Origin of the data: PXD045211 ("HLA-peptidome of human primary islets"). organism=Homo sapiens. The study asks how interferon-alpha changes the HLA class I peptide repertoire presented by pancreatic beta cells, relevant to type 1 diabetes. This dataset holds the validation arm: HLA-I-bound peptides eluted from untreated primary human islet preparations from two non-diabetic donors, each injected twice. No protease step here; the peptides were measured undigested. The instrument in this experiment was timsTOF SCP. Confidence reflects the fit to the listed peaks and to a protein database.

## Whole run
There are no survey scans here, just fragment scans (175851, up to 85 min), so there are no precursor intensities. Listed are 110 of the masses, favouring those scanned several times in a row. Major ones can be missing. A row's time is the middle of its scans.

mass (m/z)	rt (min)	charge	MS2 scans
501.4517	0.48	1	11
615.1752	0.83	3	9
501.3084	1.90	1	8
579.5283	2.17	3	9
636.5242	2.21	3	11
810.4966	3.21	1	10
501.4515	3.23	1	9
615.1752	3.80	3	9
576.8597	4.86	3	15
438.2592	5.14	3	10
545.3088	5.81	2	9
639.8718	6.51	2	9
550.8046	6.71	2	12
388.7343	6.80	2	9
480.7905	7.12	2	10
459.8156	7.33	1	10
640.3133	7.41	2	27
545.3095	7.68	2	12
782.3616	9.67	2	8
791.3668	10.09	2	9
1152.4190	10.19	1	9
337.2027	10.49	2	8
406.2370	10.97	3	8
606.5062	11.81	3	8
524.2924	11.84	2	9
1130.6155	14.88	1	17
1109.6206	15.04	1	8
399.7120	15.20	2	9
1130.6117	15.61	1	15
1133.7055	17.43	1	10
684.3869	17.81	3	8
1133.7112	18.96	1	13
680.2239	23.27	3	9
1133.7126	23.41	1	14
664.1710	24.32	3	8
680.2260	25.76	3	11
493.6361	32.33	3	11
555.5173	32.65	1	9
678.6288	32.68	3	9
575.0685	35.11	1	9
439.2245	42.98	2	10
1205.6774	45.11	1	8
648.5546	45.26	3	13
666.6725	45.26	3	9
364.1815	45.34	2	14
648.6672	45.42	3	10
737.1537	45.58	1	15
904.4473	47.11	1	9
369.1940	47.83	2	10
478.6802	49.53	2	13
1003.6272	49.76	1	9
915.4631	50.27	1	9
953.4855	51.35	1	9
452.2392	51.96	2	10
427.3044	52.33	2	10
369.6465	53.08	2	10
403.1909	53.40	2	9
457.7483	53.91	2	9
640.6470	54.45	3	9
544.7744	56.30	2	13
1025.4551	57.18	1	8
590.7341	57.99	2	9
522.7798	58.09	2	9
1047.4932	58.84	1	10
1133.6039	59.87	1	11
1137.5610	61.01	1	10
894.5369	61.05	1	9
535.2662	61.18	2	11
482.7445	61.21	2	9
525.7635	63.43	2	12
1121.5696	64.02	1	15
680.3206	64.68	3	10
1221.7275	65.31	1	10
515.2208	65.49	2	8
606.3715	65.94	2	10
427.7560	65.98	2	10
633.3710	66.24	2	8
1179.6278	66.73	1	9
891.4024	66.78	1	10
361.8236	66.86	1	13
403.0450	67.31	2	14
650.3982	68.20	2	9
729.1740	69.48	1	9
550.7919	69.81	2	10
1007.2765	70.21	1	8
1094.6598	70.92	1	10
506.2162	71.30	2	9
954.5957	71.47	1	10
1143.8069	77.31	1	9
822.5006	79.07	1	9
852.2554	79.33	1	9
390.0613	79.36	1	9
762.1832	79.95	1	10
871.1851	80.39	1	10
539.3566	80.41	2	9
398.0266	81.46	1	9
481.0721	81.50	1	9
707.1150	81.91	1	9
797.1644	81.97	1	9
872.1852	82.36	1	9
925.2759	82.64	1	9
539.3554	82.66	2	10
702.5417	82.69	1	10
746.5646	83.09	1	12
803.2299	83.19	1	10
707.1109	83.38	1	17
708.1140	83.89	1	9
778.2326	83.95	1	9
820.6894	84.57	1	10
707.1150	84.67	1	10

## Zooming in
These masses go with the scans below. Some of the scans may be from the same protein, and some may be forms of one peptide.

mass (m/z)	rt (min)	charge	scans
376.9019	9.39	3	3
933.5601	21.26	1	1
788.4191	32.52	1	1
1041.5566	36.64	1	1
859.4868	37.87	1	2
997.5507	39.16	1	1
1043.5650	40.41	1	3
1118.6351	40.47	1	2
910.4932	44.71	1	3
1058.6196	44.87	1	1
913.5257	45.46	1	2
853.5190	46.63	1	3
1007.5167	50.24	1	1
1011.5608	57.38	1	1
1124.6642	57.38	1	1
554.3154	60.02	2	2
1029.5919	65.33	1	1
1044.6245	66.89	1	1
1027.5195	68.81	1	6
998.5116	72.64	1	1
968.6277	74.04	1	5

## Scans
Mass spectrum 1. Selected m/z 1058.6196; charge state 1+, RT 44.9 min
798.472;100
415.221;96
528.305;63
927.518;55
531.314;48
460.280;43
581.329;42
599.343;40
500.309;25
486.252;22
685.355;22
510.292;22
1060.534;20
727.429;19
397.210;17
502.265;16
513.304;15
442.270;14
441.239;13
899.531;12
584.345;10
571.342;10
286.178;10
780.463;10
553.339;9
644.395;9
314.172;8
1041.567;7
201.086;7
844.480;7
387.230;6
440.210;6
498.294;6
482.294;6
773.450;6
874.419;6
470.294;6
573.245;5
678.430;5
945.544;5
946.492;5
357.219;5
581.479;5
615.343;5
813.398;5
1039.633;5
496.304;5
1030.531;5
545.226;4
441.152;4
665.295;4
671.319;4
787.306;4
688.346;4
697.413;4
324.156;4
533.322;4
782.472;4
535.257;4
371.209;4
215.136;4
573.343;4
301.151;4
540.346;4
Peak labels:
m/z 460.280: y4
m/z 531.314: y5
m/z 644.395: y6
m/z 773.450: y7
m/z 844.480: y8
m/z 215.136: b2
m/z 286.178: b3
m/z 415.221: b4
m/z 528.305: b5
m/z 599.343: b6
m/z 727.429: b7
m/z 798.472: b8
m/z 927.518: b9
m/z 314.172: y3-H2O
m/z 442.270: y4-H2O
m/z 513.304: y5-H2O
m/z 510.292: b5-H2O
m/z 581.329: b6-H2O
m/z 780.463: b8-H2O
m/z 387.230: a4
m/z 500.309: a5
m/z 571.342: a6
m/z 899.531: a9
m/z 1041.567: parent-NH3
m/z 201.086: internal-AE
Best candidate: TLAEIAKAEL (confidence 99%)
Protein: Paraspeckle component 1 (PSPC1, Q8WXF1)

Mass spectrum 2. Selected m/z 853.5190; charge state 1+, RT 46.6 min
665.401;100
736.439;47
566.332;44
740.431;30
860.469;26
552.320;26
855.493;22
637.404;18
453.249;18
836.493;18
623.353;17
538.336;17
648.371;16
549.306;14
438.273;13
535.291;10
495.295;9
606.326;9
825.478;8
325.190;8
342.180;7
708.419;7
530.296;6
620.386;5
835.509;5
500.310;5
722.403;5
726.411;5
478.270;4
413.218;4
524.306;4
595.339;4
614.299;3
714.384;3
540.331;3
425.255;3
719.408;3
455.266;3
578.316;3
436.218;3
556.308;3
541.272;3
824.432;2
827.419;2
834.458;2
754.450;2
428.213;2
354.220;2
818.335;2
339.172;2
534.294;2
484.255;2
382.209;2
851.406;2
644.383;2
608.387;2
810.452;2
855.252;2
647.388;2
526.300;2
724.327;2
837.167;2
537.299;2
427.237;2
Peak labels:
m/z 530.296: y6
m/z 740.431: y8
m/z 438.273: b4
m/z 495.295: b5
m/z 566.332: b6
m/z 665.401: b7
m/z 736.439: b8
m/z 478.270: b5-NH3
m/z 549.306: b6-NH3
m/z 647.388: b7-H2O
m/z 648.371: b7-NH3
m/z 719.408: b8-NH3
m/z 538.336: a6
m/z 637.404: a7
m/z 835.509: parent-H2O
m/z 836.493: parent-NH3
m/z 325.190: internal-PLN
m/z 342.180: internal-NGAV
m/z 382.209: internal-PLNG
m/z 453.249: internal-PLNGA
m/z 552.320: internal-PLNGAV
Best candidate: IPLNGAVAV (confidence 99%)
Protein: ATP-binding cassette sub-family C member 3 (ABCC3, O15438)

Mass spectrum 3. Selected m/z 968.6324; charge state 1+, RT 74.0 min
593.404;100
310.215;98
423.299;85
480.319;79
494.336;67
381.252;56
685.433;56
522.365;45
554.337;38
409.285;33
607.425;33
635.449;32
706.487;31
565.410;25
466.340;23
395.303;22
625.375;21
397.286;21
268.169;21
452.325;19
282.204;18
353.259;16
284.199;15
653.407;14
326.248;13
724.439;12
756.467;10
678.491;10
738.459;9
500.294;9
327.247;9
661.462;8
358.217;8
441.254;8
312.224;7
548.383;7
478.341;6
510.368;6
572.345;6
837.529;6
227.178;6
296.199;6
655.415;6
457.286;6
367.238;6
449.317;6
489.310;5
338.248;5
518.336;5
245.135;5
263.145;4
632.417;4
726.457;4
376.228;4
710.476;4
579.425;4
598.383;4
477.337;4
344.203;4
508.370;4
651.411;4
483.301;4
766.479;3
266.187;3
Peak labels:
m/z 263.145: y2
m/z 376.228: y3
m/z 489.310: y4
m/z 685.433: y6
m/z 756.467: y7
m/z 284.199: b3
m/z 381.252: b4
m/z 480.319: b5
m/z 593.404: b6
m/z 706.487: b7
m/z 837.529: b8
m/z 245.135: y2-H2O
m/z 358.217: y3-H2O
m/z 353.259: a4
m/z 452.325: a5
m/z 565.410: a6
m/z 678.491: a7
m/z 268.169: internal-APV
m/z 310.215: internal-PVI
m/z 326.248: internal-VIL
m/z 423.299: internal-PVIL
m/z 457.286: internal-VILM
m/z 554.337: internal-PVILM
Best candidate: VLAPVILML (confidence 99%)
Protein: ATP-binding cassette sub-family C member 3 (ABCC3, O15438)

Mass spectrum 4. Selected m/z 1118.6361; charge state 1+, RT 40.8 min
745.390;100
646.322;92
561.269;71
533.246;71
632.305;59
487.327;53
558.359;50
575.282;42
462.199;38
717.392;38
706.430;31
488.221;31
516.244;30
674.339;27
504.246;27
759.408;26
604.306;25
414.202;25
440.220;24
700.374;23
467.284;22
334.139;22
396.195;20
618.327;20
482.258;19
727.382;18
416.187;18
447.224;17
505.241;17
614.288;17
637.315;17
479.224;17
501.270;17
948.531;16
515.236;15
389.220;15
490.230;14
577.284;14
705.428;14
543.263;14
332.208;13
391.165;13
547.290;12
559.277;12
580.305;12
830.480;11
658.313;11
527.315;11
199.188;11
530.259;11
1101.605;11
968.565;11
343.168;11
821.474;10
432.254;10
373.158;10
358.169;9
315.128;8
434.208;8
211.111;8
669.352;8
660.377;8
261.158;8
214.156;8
Peak labels:
m/z 261.158: y2
m/z 487.327: y4
m/z 558.359: y5
m/z 705.428: y6
m/z 948.531: y9
m/z 414.202: b5
m/z 561.269: b6
m/z 632.305: b7
m/z 745.390: b8
m/z 396.195: b5-H2O
m/z 543.263: b6-H2O
m/z 614.288: b7-H2O
m/z 727.382: b8-H2O
m/z 214.156: a3
m/z 604.306: a7
m/z 717.392: a8
m/z 1101.605: parent-NH3
m/z 334.139: internal-DFA
m/z 343.168: internal-VAGD
m/z 391.165: internal-AGDF
m/z 447.224: internal-DFAL
Best candidate: AVAGDFALINK (confidence 99%)
Protein: Arginyl-tRNA--protein transferase 1 (ATE1, O95260)

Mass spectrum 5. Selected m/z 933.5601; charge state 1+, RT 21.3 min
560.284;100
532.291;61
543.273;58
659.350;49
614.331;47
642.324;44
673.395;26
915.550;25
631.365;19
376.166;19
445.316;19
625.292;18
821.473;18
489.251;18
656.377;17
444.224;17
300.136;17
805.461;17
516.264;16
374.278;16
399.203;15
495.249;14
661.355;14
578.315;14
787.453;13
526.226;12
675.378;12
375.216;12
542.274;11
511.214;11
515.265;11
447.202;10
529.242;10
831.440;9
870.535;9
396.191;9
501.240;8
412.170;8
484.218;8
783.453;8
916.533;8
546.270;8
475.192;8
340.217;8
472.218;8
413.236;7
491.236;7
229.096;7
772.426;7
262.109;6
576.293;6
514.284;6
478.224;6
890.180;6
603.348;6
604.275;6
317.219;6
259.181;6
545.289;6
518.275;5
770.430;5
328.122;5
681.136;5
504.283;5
Peak labels:
m/z 374.278: y3
m/z 445.316: y4
m/z 673.395: y6
m/z 375.216: b3
m/z 489.251: b4
m/z 560.284: b5
m/z 659.350: b6
m/z 787.453: b7
m/z 656.377: y6-NH3
m/z 472.218: b4-NH3
m/z 542.274: b5-H2O
m/z 543.273: b5-NH3
m/z 642.324: b6-NH3
m/z 770.430: b7-NH3
m/z 532.291: a5
m/z 631.365: a6
m/z 915.550: parent-H2O
m/z 916.533: parent-NH3
m/z 229.096: internal-NN
m/z 300.136: internal-NNA
m/z 376.166: internal-FNN
m/z 399.203: internal-NNAV
m/z 447.202: internal-FNNA
Best candidate: LFNNAVKK (confidence 99%)
Protein: Asparagine synthetase [glutamine-hydrolyzing] (ASNS, P08243)

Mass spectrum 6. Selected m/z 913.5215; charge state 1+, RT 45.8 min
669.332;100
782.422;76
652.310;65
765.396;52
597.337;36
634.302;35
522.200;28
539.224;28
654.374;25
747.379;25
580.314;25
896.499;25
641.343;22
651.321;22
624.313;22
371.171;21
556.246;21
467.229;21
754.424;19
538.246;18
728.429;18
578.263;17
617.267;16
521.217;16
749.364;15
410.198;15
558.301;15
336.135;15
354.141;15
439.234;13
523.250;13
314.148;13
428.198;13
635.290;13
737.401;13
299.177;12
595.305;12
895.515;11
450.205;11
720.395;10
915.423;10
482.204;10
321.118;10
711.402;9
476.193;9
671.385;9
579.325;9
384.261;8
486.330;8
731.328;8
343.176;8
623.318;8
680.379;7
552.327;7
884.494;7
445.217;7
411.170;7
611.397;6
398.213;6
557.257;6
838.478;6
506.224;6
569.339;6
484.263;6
Peak labels:
m/z 486.330: y4
m/z 728.429: y7
m/z 371.171: b4
m/z 428.198: b5
m/z 556.246: b6
m/z 669.332: b7
m/z 782.422: b8
m/z 654.374: y6-NH3
m/z 711.402: y7-NH3
m/z 354.141: b4-NH3
m/z 411.170: b5-NH3
m/z 538.246: b6-H2O
m/z 539.224: b6-NH3
m/z 651.321: b7-H2O
m/z 652.310: b7-NH3
m/z 765.396: b8-NH3
m/z 343.176: a4
m/z 641.343: a7
m/z 754.424: a8
m/z 895.515: parent-H2O
m/z 896.499: parent-NH3
m/z 299.177: internal-GQL
m/z 314.148: internal-QGQ
m/z 557.257: b6 isotope
Best candidate: GQGQGQLLI (confidence 99%)
Protein: Nucleoporin NUP188 (NUP188, Q5SRE5)

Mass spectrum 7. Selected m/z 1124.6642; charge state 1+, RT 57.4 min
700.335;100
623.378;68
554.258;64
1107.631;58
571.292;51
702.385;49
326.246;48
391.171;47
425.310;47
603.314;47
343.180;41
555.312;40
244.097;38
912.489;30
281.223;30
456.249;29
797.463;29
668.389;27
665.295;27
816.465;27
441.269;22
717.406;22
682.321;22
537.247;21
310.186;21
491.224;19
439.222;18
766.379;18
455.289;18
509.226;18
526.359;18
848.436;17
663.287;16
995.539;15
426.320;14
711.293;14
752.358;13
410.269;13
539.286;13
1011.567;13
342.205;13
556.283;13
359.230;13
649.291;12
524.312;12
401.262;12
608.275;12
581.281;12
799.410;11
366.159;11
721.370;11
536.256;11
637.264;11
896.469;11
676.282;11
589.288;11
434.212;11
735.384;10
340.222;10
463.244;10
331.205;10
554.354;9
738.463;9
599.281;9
Peak labels:
m/z 310.186: y2
m/z 571.292: y4
m/z 700.335: y5
m/z 799.410: y6
m/z 912.489: y7
m/z 1011.567: y8
m/z 326.246: b3
m/z 425.310: b4
m/z 554.354: b5
m/z 668.389: b6
m/z 554.258: y4-NH3
m/z 682.321: y5-H2O
m/z 797.463: b7-H2O
m/z 526.359: a5
m/z 1107.631: parent-NH3
m/z 342.205: internal-LVE
m/z 441.269: internal-VLVE
m/z 456.249: internal-LVEN
m/z 426.320: b4 isotope
Best candidate: IVLVENFYK (confidence 90%)
Protein: Protein S100-A16 (S100A16, Q96FQ6)

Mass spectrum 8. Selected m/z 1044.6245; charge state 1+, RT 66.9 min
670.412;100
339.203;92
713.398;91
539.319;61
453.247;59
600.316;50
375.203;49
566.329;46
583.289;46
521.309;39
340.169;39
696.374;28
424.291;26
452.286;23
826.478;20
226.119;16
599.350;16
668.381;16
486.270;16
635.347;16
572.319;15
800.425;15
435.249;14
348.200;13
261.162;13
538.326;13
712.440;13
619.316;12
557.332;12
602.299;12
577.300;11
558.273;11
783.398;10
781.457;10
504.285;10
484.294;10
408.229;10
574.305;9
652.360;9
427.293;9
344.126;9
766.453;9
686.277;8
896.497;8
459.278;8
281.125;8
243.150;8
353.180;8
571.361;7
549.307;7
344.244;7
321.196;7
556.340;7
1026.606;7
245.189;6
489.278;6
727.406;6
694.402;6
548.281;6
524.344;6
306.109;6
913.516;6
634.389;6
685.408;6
Peak labels:
m/z 670.412: y6
m/z 261.162: b2
m/z 375.203: b3
m/z 600.316: b5
m/z 713.398: b6
m/z 826.478: b7
m/z 913.516: b8
m/z 427.293: y4-H2O
m/z 556.340: y5-NH3
m/z 766.453: y7-H2O
m/z 583.289: b5-NH3
m/z 696.374: b6-NH3
m/z 896.497: b8-NH3
m/z 572.319: a5
m/z 685.408: a6
m/z 1026.606: parent-H2O
m/z 339.203: internal-PQL
m/z 452.286: internal-PQLL
m/z 453.247: internal-INPQ
m/z 539.319: internal-PQLLS
Best candidate: FINPQLLSI (confidence 99%)
Protein: ATP-binding cassette sub-family C member 3 (ABCC3, O15438)

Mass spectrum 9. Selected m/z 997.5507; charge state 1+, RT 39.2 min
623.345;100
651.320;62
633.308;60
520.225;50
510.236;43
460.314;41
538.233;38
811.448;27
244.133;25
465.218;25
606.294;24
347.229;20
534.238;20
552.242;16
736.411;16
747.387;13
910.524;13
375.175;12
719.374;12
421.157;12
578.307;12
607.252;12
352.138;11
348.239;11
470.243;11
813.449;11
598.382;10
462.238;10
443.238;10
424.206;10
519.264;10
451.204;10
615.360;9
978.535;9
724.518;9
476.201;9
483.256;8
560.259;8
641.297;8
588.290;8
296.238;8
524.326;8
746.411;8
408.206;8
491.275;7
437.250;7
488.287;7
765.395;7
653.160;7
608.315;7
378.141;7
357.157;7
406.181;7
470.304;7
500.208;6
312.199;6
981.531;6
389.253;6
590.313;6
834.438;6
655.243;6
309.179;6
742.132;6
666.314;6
Peak labels:
m/z 347.229: y3
m/z 460.314: y4
m/z 811.448: y7
m/z 910.524: y8
m/z 244.133: b3
m/z 375.175: b4
m/z 538.233: b5
m/z 651.320: b6
m/z 736.411: y6-H2O
m/z 357.157: b4-H2O
m/z 520.225: b5-H2O
m/z 633.308: b6-H2O
m/z 746.411: b7-H2O
m/z 510.236: a5
m/z 352.138: internal-GMY
m/z 451.204: internal-VGMY
m/z 465.218: internal-GMYL
Best candidate: SVGMYLISK (confidence 99%)
Protein: Asparagine synthetase [glutamine-hydrolyzing] (ASNS, P08243)

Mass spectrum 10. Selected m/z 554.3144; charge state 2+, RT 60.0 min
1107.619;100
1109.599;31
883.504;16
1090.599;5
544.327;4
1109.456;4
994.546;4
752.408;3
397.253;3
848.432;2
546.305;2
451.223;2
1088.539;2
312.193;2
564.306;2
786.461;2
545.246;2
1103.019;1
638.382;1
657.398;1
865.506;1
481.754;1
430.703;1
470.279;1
Peak labels:
m/z 397.253: y3
m/z 544.327: y4
m/z 657.398: y5
m/z 786.461: y6
m/z 883.504: y7
m/z 451.223: b4
m/z 564.306: b5
m/z 848.432: b7
m/z 865.506: y7-H2O
m/z 546.305: b5-H2O
m/z 1107.619: parent
Best candidate: (-17.03)-QLPELFHKI (confidence 99%)
Protein: Voltage-gated potassium channel subunit beta-2 (KCNAB2, Q13303)

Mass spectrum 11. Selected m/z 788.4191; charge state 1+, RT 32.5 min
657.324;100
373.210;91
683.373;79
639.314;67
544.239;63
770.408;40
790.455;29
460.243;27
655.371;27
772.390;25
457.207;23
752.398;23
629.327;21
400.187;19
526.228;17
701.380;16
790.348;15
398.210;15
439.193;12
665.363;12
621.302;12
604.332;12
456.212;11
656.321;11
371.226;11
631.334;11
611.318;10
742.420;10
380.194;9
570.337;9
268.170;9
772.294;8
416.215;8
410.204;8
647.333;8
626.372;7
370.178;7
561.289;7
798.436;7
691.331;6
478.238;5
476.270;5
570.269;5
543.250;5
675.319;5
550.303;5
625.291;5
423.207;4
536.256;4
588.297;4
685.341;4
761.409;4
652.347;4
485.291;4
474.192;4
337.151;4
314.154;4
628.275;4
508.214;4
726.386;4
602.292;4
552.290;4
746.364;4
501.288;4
Peak labels:
m/z 476.270: y5
m/z 604.332: y6
m/z 701.380: y7
m/z 400.187: b4
m/z 457.207: b5
m/z 544.239: b6
m/z 657.324: b7
m/z 371.226: y4-H2O
m/z 683.373: y7-H2O
m/z 439.193: b5-H2O
m/z 526.228: b6-H2O
m/z 639.314: b7-H2O
m/z 629.327: a7
m/z 770.408: parent-H2O
m/z 370.178: internal-PQSG
Best candidate: SPQSGSIL (confidence 98%)
Protein: Pre-B-cell leukemia transcription factor-interacting protein 1 (PBXIP1, Q96AQ6)

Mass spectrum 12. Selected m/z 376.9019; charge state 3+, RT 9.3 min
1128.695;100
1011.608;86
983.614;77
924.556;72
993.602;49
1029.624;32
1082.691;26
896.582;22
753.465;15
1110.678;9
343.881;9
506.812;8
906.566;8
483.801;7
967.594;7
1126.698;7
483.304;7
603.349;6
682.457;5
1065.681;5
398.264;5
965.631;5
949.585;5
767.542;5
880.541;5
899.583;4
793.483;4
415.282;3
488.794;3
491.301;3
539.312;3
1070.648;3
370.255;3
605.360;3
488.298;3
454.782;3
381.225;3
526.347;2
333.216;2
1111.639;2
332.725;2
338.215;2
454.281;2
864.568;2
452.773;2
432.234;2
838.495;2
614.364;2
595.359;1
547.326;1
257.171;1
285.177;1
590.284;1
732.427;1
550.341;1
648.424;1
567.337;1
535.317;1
Peak labels:
m/z 603.349: y5
m/z 285.177: b2
m/z 398.264: b3
m/z 526.347: b4
m/z 682.457: b5
m/z 924.556: b7
m/z 1011.608: b8
m/z 381.225: b3-NH3
m/z 332.725: b5-H2O 2+
m/z 333.216: b5-NH3 2+
m/z 906.566: b7-H2O
m/z 454.281: b7-NH3 2+
m/z 993.602: b8-H2O
m/z 257.171: a2
m/z 370.255: a3
m/z 896.582: a7
m/z 983.614: a8
m/z 1128.695: parent
Best candidate: RQLKRLESV (confidence 99%)
Protein: ATP-binding cassette sub-family C member 3 (ABCC3, O15438) (or a close relative)

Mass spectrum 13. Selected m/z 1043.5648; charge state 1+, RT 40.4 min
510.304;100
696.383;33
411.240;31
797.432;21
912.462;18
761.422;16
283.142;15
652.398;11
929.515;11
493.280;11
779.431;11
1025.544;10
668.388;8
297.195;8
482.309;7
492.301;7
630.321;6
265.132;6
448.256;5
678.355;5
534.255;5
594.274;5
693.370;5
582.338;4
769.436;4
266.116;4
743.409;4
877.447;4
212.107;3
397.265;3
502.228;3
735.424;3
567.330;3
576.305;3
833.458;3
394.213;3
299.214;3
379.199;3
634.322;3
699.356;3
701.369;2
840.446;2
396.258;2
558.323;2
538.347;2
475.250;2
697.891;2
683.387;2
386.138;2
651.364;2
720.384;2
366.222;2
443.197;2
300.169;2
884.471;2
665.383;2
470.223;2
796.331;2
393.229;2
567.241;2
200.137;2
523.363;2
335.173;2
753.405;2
Peak labels:
m/z 534.255: y4
m/z 761.422: y6
m/z 929.515: y8
m/z 212.107: b2
m/z 283.142: b3
m/z 411.240: b4
m/z 510.304: b5
m/z 696.383: b6
m/z 797.432: b7
m/z 912.462: b8
m/z 743.409: y6-H2O
m/z 393.229: b4-H2O
m/z 394.213: b4-NH3
m/z 492.301: b5-H2O
m/z 493.280: b5-NH3
m/z 779.431: b7-H2O
m/z 482.309: a5
m/z 668.388: a6
m/z 769.436: a7
m/z 884.471: a8
m/z 1025.544: parent-H2O
m/z 200.137: internal-AK
m/z 297.195: internal-PAK
m/z 299.214: internal-AKV
m/z 396.258: internal-PAKV
m/z 502.228: internal-VWTD
m/z 582.338: internal-PAKVW
m/z 683.387: internal-PAKVWT
Best candidate: NPAKVWTDL (confidence 99%)
Protein: Nucleoporin NUP188 (NUP188, Q5SRE5)

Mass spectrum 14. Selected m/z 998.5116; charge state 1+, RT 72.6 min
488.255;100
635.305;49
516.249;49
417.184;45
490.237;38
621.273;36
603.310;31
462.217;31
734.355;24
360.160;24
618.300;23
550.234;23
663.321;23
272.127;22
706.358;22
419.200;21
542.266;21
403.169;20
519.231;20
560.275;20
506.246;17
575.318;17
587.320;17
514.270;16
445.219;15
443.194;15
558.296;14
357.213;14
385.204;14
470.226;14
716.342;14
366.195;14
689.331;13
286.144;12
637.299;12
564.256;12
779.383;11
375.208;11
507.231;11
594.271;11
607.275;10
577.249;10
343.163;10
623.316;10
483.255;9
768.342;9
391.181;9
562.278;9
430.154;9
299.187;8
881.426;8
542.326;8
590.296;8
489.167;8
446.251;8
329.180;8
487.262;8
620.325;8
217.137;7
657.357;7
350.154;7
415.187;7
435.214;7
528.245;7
Peak labels:
m/z 483.255: y4
m/z 360.160: b3
m/z 417.184: b4
m/z 516.249: b5
m/z 663.321: b6
m/z 734.355: b7
m/z 881.426: b8
m/z 716.342: b7-H2O
m/z 217.137: a2
m/z 488.255: a5
m/z 706.358: a7
Best candidate: MLDGVFAFV (confidence 99%)
Protein: Asparagine synthetase [glutamine-hydrolyzing] (ASNS, P08243)

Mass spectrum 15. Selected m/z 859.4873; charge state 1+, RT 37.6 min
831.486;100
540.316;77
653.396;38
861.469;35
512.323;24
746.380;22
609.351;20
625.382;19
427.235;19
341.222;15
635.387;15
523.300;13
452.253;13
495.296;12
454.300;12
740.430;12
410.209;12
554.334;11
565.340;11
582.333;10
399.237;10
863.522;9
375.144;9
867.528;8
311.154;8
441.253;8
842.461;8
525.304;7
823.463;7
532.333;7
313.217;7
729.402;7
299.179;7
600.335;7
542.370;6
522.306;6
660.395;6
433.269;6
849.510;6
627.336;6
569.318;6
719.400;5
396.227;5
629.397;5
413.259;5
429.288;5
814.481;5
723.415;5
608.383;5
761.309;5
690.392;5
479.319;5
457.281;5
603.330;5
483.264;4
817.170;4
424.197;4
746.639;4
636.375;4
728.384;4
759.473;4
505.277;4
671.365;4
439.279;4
Peak labels:
m/z 433.269: y4
m/z 532.333: y5
m/z 427.235: b4
m/z 540.316: b5
m/z 653.396: b6
m/z 740.430: b7
m/z 410.209: b4-NH3
m/z 522.306: b5-H2O
m/z 523.300: b5-NH3
m/z 635.387: b6-H2O
m/z 636.375: b6-NH3
m/z 723.415: b7-NH3
m/z 399.237: a4
m/z 512.323: a5
m/z 842.461: parent-NH3
Best candidate: NVNVIIST (confidence 90%)

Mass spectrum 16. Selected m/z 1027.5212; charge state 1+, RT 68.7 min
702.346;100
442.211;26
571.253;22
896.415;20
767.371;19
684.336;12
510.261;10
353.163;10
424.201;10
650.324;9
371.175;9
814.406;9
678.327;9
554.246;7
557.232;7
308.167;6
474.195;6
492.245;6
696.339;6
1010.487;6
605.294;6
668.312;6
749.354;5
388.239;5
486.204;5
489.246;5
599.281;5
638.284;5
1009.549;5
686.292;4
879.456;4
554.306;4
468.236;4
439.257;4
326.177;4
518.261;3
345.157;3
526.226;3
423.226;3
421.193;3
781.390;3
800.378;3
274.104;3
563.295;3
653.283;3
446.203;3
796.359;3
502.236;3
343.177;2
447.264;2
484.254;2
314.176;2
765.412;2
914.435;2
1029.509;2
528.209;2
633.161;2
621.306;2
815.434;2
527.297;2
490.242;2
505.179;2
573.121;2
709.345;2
Peak labels:
m/z 518.261: y4
m/z 605.294: y5
m/z 702.346: y6
m/z 815.434: y7
m/z 326.177: b3
m/z 423.226: b4
m/z 510.261: b5
m/z 696.339: b6
m/z 767.371: b7
m/z 896.415: b8
m/z 314.176: y3-H2O
m/z 684.336: y6-H2O
m/z 492.245: b5-H2O
m/z 678.327: b6-H2O
m/z 749.354: b7-H2O
m/z 1010.487: parent-NH3
m/z 345.157: internal-SWA
m/z 353.163: internal-PSW-H2O
m/z 371.175: internal-PSW
m/z 442.211: internal-PSWA
m/z 474.195: internal-SWAE
m/z 484.254: internal-LPSW
m/z 571.253: internal-PSWAE
Best candidate: DPLPSWAEL (confidence 99%)
Protein: Pre-B-cell leukemia transcription factor-interacting protein 1 (PBXIP1, Q96AQ6)

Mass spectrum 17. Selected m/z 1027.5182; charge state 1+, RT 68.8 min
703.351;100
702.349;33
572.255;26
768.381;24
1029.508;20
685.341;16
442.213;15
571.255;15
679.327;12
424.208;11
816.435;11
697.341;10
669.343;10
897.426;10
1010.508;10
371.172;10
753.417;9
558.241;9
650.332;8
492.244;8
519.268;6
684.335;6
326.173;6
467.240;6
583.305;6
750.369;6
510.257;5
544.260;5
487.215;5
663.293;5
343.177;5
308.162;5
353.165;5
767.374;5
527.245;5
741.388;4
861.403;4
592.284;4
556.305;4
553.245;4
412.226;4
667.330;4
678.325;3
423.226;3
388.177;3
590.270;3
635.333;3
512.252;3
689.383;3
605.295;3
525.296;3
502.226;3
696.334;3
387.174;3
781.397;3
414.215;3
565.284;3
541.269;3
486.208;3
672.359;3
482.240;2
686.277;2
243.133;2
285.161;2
The same precursor as scan 16 and at about the same time. Shared peaks include that scan's b3, b4, b5, b6, b7, y5 and y6.
Peak labels:
m/z 605.295: y5
m/z 702.349: y6
m/z 326.173: b3
m/z 423.226: b4
m/z 510.257: b5
m/z 696.334: b6
m/z 767.374: b7
m/z 243.133: y2-H2O
m/z 684.335: y6-H2O
m/z 492.244: b5-H2O
m/z 678.325: b6-H2O
Best candidate: DPLPSWAEL (confidence 99%)
Protein: Pre-B-cell leukemia transcription factor-interacting protein 1 (PBXIP1, Q96AQ6)

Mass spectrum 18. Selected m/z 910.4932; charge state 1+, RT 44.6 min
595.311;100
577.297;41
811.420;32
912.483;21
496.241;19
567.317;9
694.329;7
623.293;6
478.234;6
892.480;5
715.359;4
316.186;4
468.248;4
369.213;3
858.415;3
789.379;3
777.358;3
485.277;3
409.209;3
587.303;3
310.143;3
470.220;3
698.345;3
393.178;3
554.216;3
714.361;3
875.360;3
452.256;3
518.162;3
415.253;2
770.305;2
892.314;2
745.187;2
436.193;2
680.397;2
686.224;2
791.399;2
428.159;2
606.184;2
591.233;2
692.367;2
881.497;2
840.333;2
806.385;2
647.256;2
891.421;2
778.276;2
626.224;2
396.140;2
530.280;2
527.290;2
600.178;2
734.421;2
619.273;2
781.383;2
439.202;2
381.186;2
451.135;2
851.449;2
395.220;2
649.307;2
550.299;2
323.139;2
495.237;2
Peak labels:
m/z 316.186: y3
m/z 415.253: y4
m/z 714.361: y7
m/z 811.420: y8
m/z 409.209: b4
m/z 496.241: b5
m/z 595.311: b6
m/z 692.367: b7
m/z 478.234: b5-H2O
m/z 577.297: b6-H2O
m/z 468.248: a5
m/z 567.317: a6
m/z 892.480: parent-H2O
m/z 310.143: internal-PPD
Best candidate: VPPDSVPSL (confidence 95%)
Protein: Pre-B-cell leukemia transcription factor-interacting protein 1 (PBXIP1, Q96AQ6)

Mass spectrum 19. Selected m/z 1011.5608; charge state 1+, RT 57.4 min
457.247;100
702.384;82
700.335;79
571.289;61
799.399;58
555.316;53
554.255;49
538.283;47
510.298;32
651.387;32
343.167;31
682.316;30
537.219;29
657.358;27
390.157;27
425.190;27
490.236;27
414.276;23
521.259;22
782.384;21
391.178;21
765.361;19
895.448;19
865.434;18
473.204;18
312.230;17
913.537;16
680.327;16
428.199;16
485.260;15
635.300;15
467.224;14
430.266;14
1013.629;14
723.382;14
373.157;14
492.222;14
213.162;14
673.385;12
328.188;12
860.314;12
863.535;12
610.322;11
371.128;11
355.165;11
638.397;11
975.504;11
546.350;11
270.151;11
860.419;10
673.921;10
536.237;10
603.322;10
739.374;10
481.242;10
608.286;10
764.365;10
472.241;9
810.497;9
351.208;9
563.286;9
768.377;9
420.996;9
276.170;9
Compared with scan 7, the neutral mass is about 113.10 Da lighter. Recurring here: scan 7's y4, y5 and y6.
Peak labels:
m/z 457.247: y3
m/z 571.289: y4
m/z 700.335: y5
m/z 799.399: y6
m/z 213.162: b2
m/z 312.230: b3
m/z 555.316: b5
m/z 702.384: b6
m/z 682.316: y5-H2O
m/z 782.384: y6-NH3
m/z 538.283: b5-NH3
m/z 343.167: internal-VEN
m/z 425.190: internal-NFY
m/z 490.236: internal-VENF
Best candidate: VLVENFYK (confidence 98%)
Protein: Protein S100-A16 (S100A16, Q96FQ6)

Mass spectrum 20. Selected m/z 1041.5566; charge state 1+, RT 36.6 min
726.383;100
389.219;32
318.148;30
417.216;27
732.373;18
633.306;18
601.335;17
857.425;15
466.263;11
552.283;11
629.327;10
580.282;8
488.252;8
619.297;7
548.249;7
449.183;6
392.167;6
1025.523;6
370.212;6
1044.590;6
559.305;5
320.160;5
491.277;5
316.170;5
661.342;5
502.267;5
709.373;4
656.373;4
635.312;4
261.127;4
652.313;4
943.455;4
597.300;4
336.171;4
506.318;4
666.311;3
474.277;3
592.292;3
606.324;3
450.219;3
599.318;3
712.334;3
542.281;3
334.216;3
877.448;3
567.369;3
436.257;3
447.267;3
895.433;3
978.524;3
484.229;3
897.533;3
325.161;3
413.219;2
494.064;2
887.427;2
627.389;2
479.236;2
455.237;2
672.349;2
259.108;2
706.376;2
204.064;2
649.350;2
Peak labels:
m/z 466.263: y4
m/z 629.327: y5
m/z 726.383: y6
m/z 857.425: y7
m/z 316.170: b3
m/z 413.219: b4
m/z 633.306: b6
m/z 732.373: b7
m/z 895.433: b8
m/z 318.148: internal-PYG
m/z 320.160: internal-YGV
m/z 392.167: internal-MPY
m/z 417.216: internal-PYGV
m/z 449.183: internal-MPYG
m/z 580.282: internal-PYGVY
Best candidate: AIMPYGVYK (confidence 99%)
Protein: Arginyl-tRNA--protein transferase 1 (ATE1, O95260)

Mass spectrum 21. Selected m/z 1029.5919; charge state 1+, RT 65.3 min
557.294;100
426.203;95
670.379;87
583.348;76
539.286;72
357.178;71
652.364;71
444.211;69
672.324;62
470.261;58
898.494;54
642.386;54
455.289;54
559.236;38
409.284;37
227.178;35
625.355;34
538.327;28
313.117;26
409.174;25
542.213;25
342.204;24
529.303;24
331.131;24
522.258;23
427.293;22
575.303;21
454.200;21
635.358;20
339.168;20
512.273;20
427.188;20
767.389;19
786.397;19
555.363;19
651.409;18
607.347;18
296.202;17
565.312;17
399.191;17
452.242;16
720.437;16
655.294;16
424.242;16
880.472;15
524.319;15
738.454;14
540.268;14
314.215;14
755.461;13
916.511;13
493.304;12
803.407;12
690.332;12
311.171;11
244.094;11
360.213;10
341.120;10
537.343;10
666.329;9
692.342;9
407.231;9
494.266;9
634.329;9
Peak labels:
m/z 360.213: y3
m/z 575.303: y5
m/z 690.332: y6
m/z 803.407: y7
m/z 916.511: y8
m/z 227.178: b2
m/z 455.289: b4
m/z 583.348: b5
m/z 670.379: b6
m/z 898.494: b8
m/z 342.204: y3-H2O
m/z 557.294: y5-H2O
m/z 672.324: y6-H2O
m/z 786.397: y7-NH3
m/z 652.364: b6-H2O
m/z 880.472: b8-H2O
m/z 427.293: a4
m/z 642.386: a6
m/z 313.117: internal-DQS-H2O
m/z 331.131: internal-DQS
m/z 357.178: internal-LDQ
m/z 444.211: internal-LDQS
m/z 470.261: internal-LLDQ
Best candidate: ILLDQSLDL (confidence 99%)
Protein: Nucleoporin NUP188 (NUP188, Q5SRE5)

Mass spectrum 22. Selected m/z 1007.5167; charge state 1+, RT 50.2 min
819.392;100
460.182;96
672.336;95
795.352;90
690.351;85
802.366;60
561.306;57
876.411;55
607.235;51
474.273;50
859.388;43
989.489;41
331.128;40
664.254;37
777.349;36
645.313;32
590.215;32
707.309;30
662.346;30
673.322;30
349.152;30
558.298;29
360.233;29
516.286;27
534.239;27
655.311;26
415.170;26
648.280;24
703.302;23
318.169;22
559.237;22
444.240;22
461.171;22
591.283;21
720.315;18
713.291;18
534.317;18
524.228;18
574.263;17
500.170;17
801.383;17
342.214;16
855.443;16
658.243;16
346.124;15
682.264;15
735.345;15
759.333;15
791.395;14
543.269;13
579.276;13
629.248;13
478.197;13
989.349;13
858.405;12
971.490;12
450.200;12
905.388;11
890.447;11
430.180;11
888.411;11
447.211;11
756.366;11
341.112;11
Peak labels:
m/z 318.169: y3
m/z 447.211: y4
m/z 534.239: y5
m/z 648.280: y6
m/z 795.352: y7
m/z 360.233: b3
m/z 474.273: b4
m/z 561.306: b5
m/z 690.351: b6
m/z 819.392: b7
m/z 876.411: b8
m/z 777.349: y7-H2O
m/z 890.447: y8-H2O
m/z 672.336: b6-H2O
m/z 673.322: b6-NH3
m/z 801.383: b7-H2O
m/z 802.366: b7-NH3
m/z 858.405: b8-H2O
m/z 859.388: b8-NH3
m/z 662.346: a6
m/z 791.395: a7
m/z 989.489: parent-H2O
m/z 331.128: internal-NSE
m/z 346.124: internal-SEE
m/z 349.152: internal-FNS
m/z 478.197: internal-FNSE
Best candidate: VLFNSEEGI (confidence 99%)
Protein: Asparagine synthetase [glutamine-hydrolyzing] (ASNS, P08243)

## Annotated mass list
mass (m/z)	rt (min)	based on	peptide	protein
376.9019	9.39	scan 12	RQLKRLESV	ABCC3 (or a close relative)
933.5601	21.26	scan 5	LFNNAVKK	ASNS
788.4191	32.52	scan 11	SPQSGSIL	PBXIP1
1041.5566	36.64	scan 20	AIMPYGVYK	ATE1
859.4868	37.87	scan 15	NVNVIIST	-
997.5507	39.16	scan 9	SVGMYLISK	ASNS
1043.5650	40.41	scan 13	NPAKVWTDL	NUP188
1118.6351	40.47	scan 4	AVAGDFALINK	ATE1
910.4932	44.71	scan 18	VPPDSVPSL	PBXIP1
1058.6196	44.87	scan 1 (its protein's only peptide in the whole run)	TLAEIAKAEL	PSPC1 (rests on one peptide)
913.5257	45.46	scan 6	GQGQGQLLI	NUP188
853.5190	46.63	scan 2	IPLNGAVAV	ABCC3
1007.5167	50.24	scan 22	VLFNSEEGI	ASNS
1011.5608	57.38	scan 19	VLVENFYK	S100A16
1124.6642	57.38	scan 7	IVLVENFYK	S100A16
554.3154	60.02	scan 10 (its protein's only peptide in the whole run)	(-17.03)-QLPELFHKI	KCNAB2 (rests on one peptide)
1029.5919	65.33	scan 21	ILLDQSLDL	NUP188
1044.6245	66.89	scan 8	FINPQLLSI	ABCC3
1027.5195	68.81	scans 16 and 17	DPLPSWAEL	PBXIP1
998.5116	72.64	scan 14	MLDGVFAFV	ASNS
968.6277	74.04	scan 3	VLAPVILML	ABCC3

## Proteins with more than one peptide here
- Scans 2, 3, 8 and 12: 4 peptides of ATP-binding cassette sub-family C member 3 (ABCC3, O15438). These scans cover residues 326-334, 463-471, 1082-1090 and 1134-1142 of its 1527 residues. 1 of the peptides could also come from a close relative.
- Scans 4 and 20: 2 peptides of Arginyl-tRNA--protein transferase 1 (ATE1, O95260). These scans cover residues 123-133 and 478-486 of its 518 residues.
- Scans 5, 9, 14 and 22: 4 peptides of Asparagine synthetase [glutamine-hydrolyzing] (ASNS, P08243). These scans cover residues 116-124, 238-245, 313-321 and 342-350 of its 561 residues.
- Scans 6, 13 and 21: 3 peptides of Nucleoporin NUP188 (NUP188, Q5SRE5). These scans cover residues 625-633, 803-811 and 1575-1583 of its 1749 residues.
- Scans 7 and 19: 2 peptides of Protein S100-A16 (S100A16, Q96FQ6). These scans cover residues 13-21 of its 103 residues.
- Scans 11, 16, 17 and 18: 3 peptides of Pre-B-cell leukemia transcription factor-interacting protein 1 (PBXIP1, Q96AQ6). These scans cover residues 67-74, 257-265 and 569-577 of its 731 residues.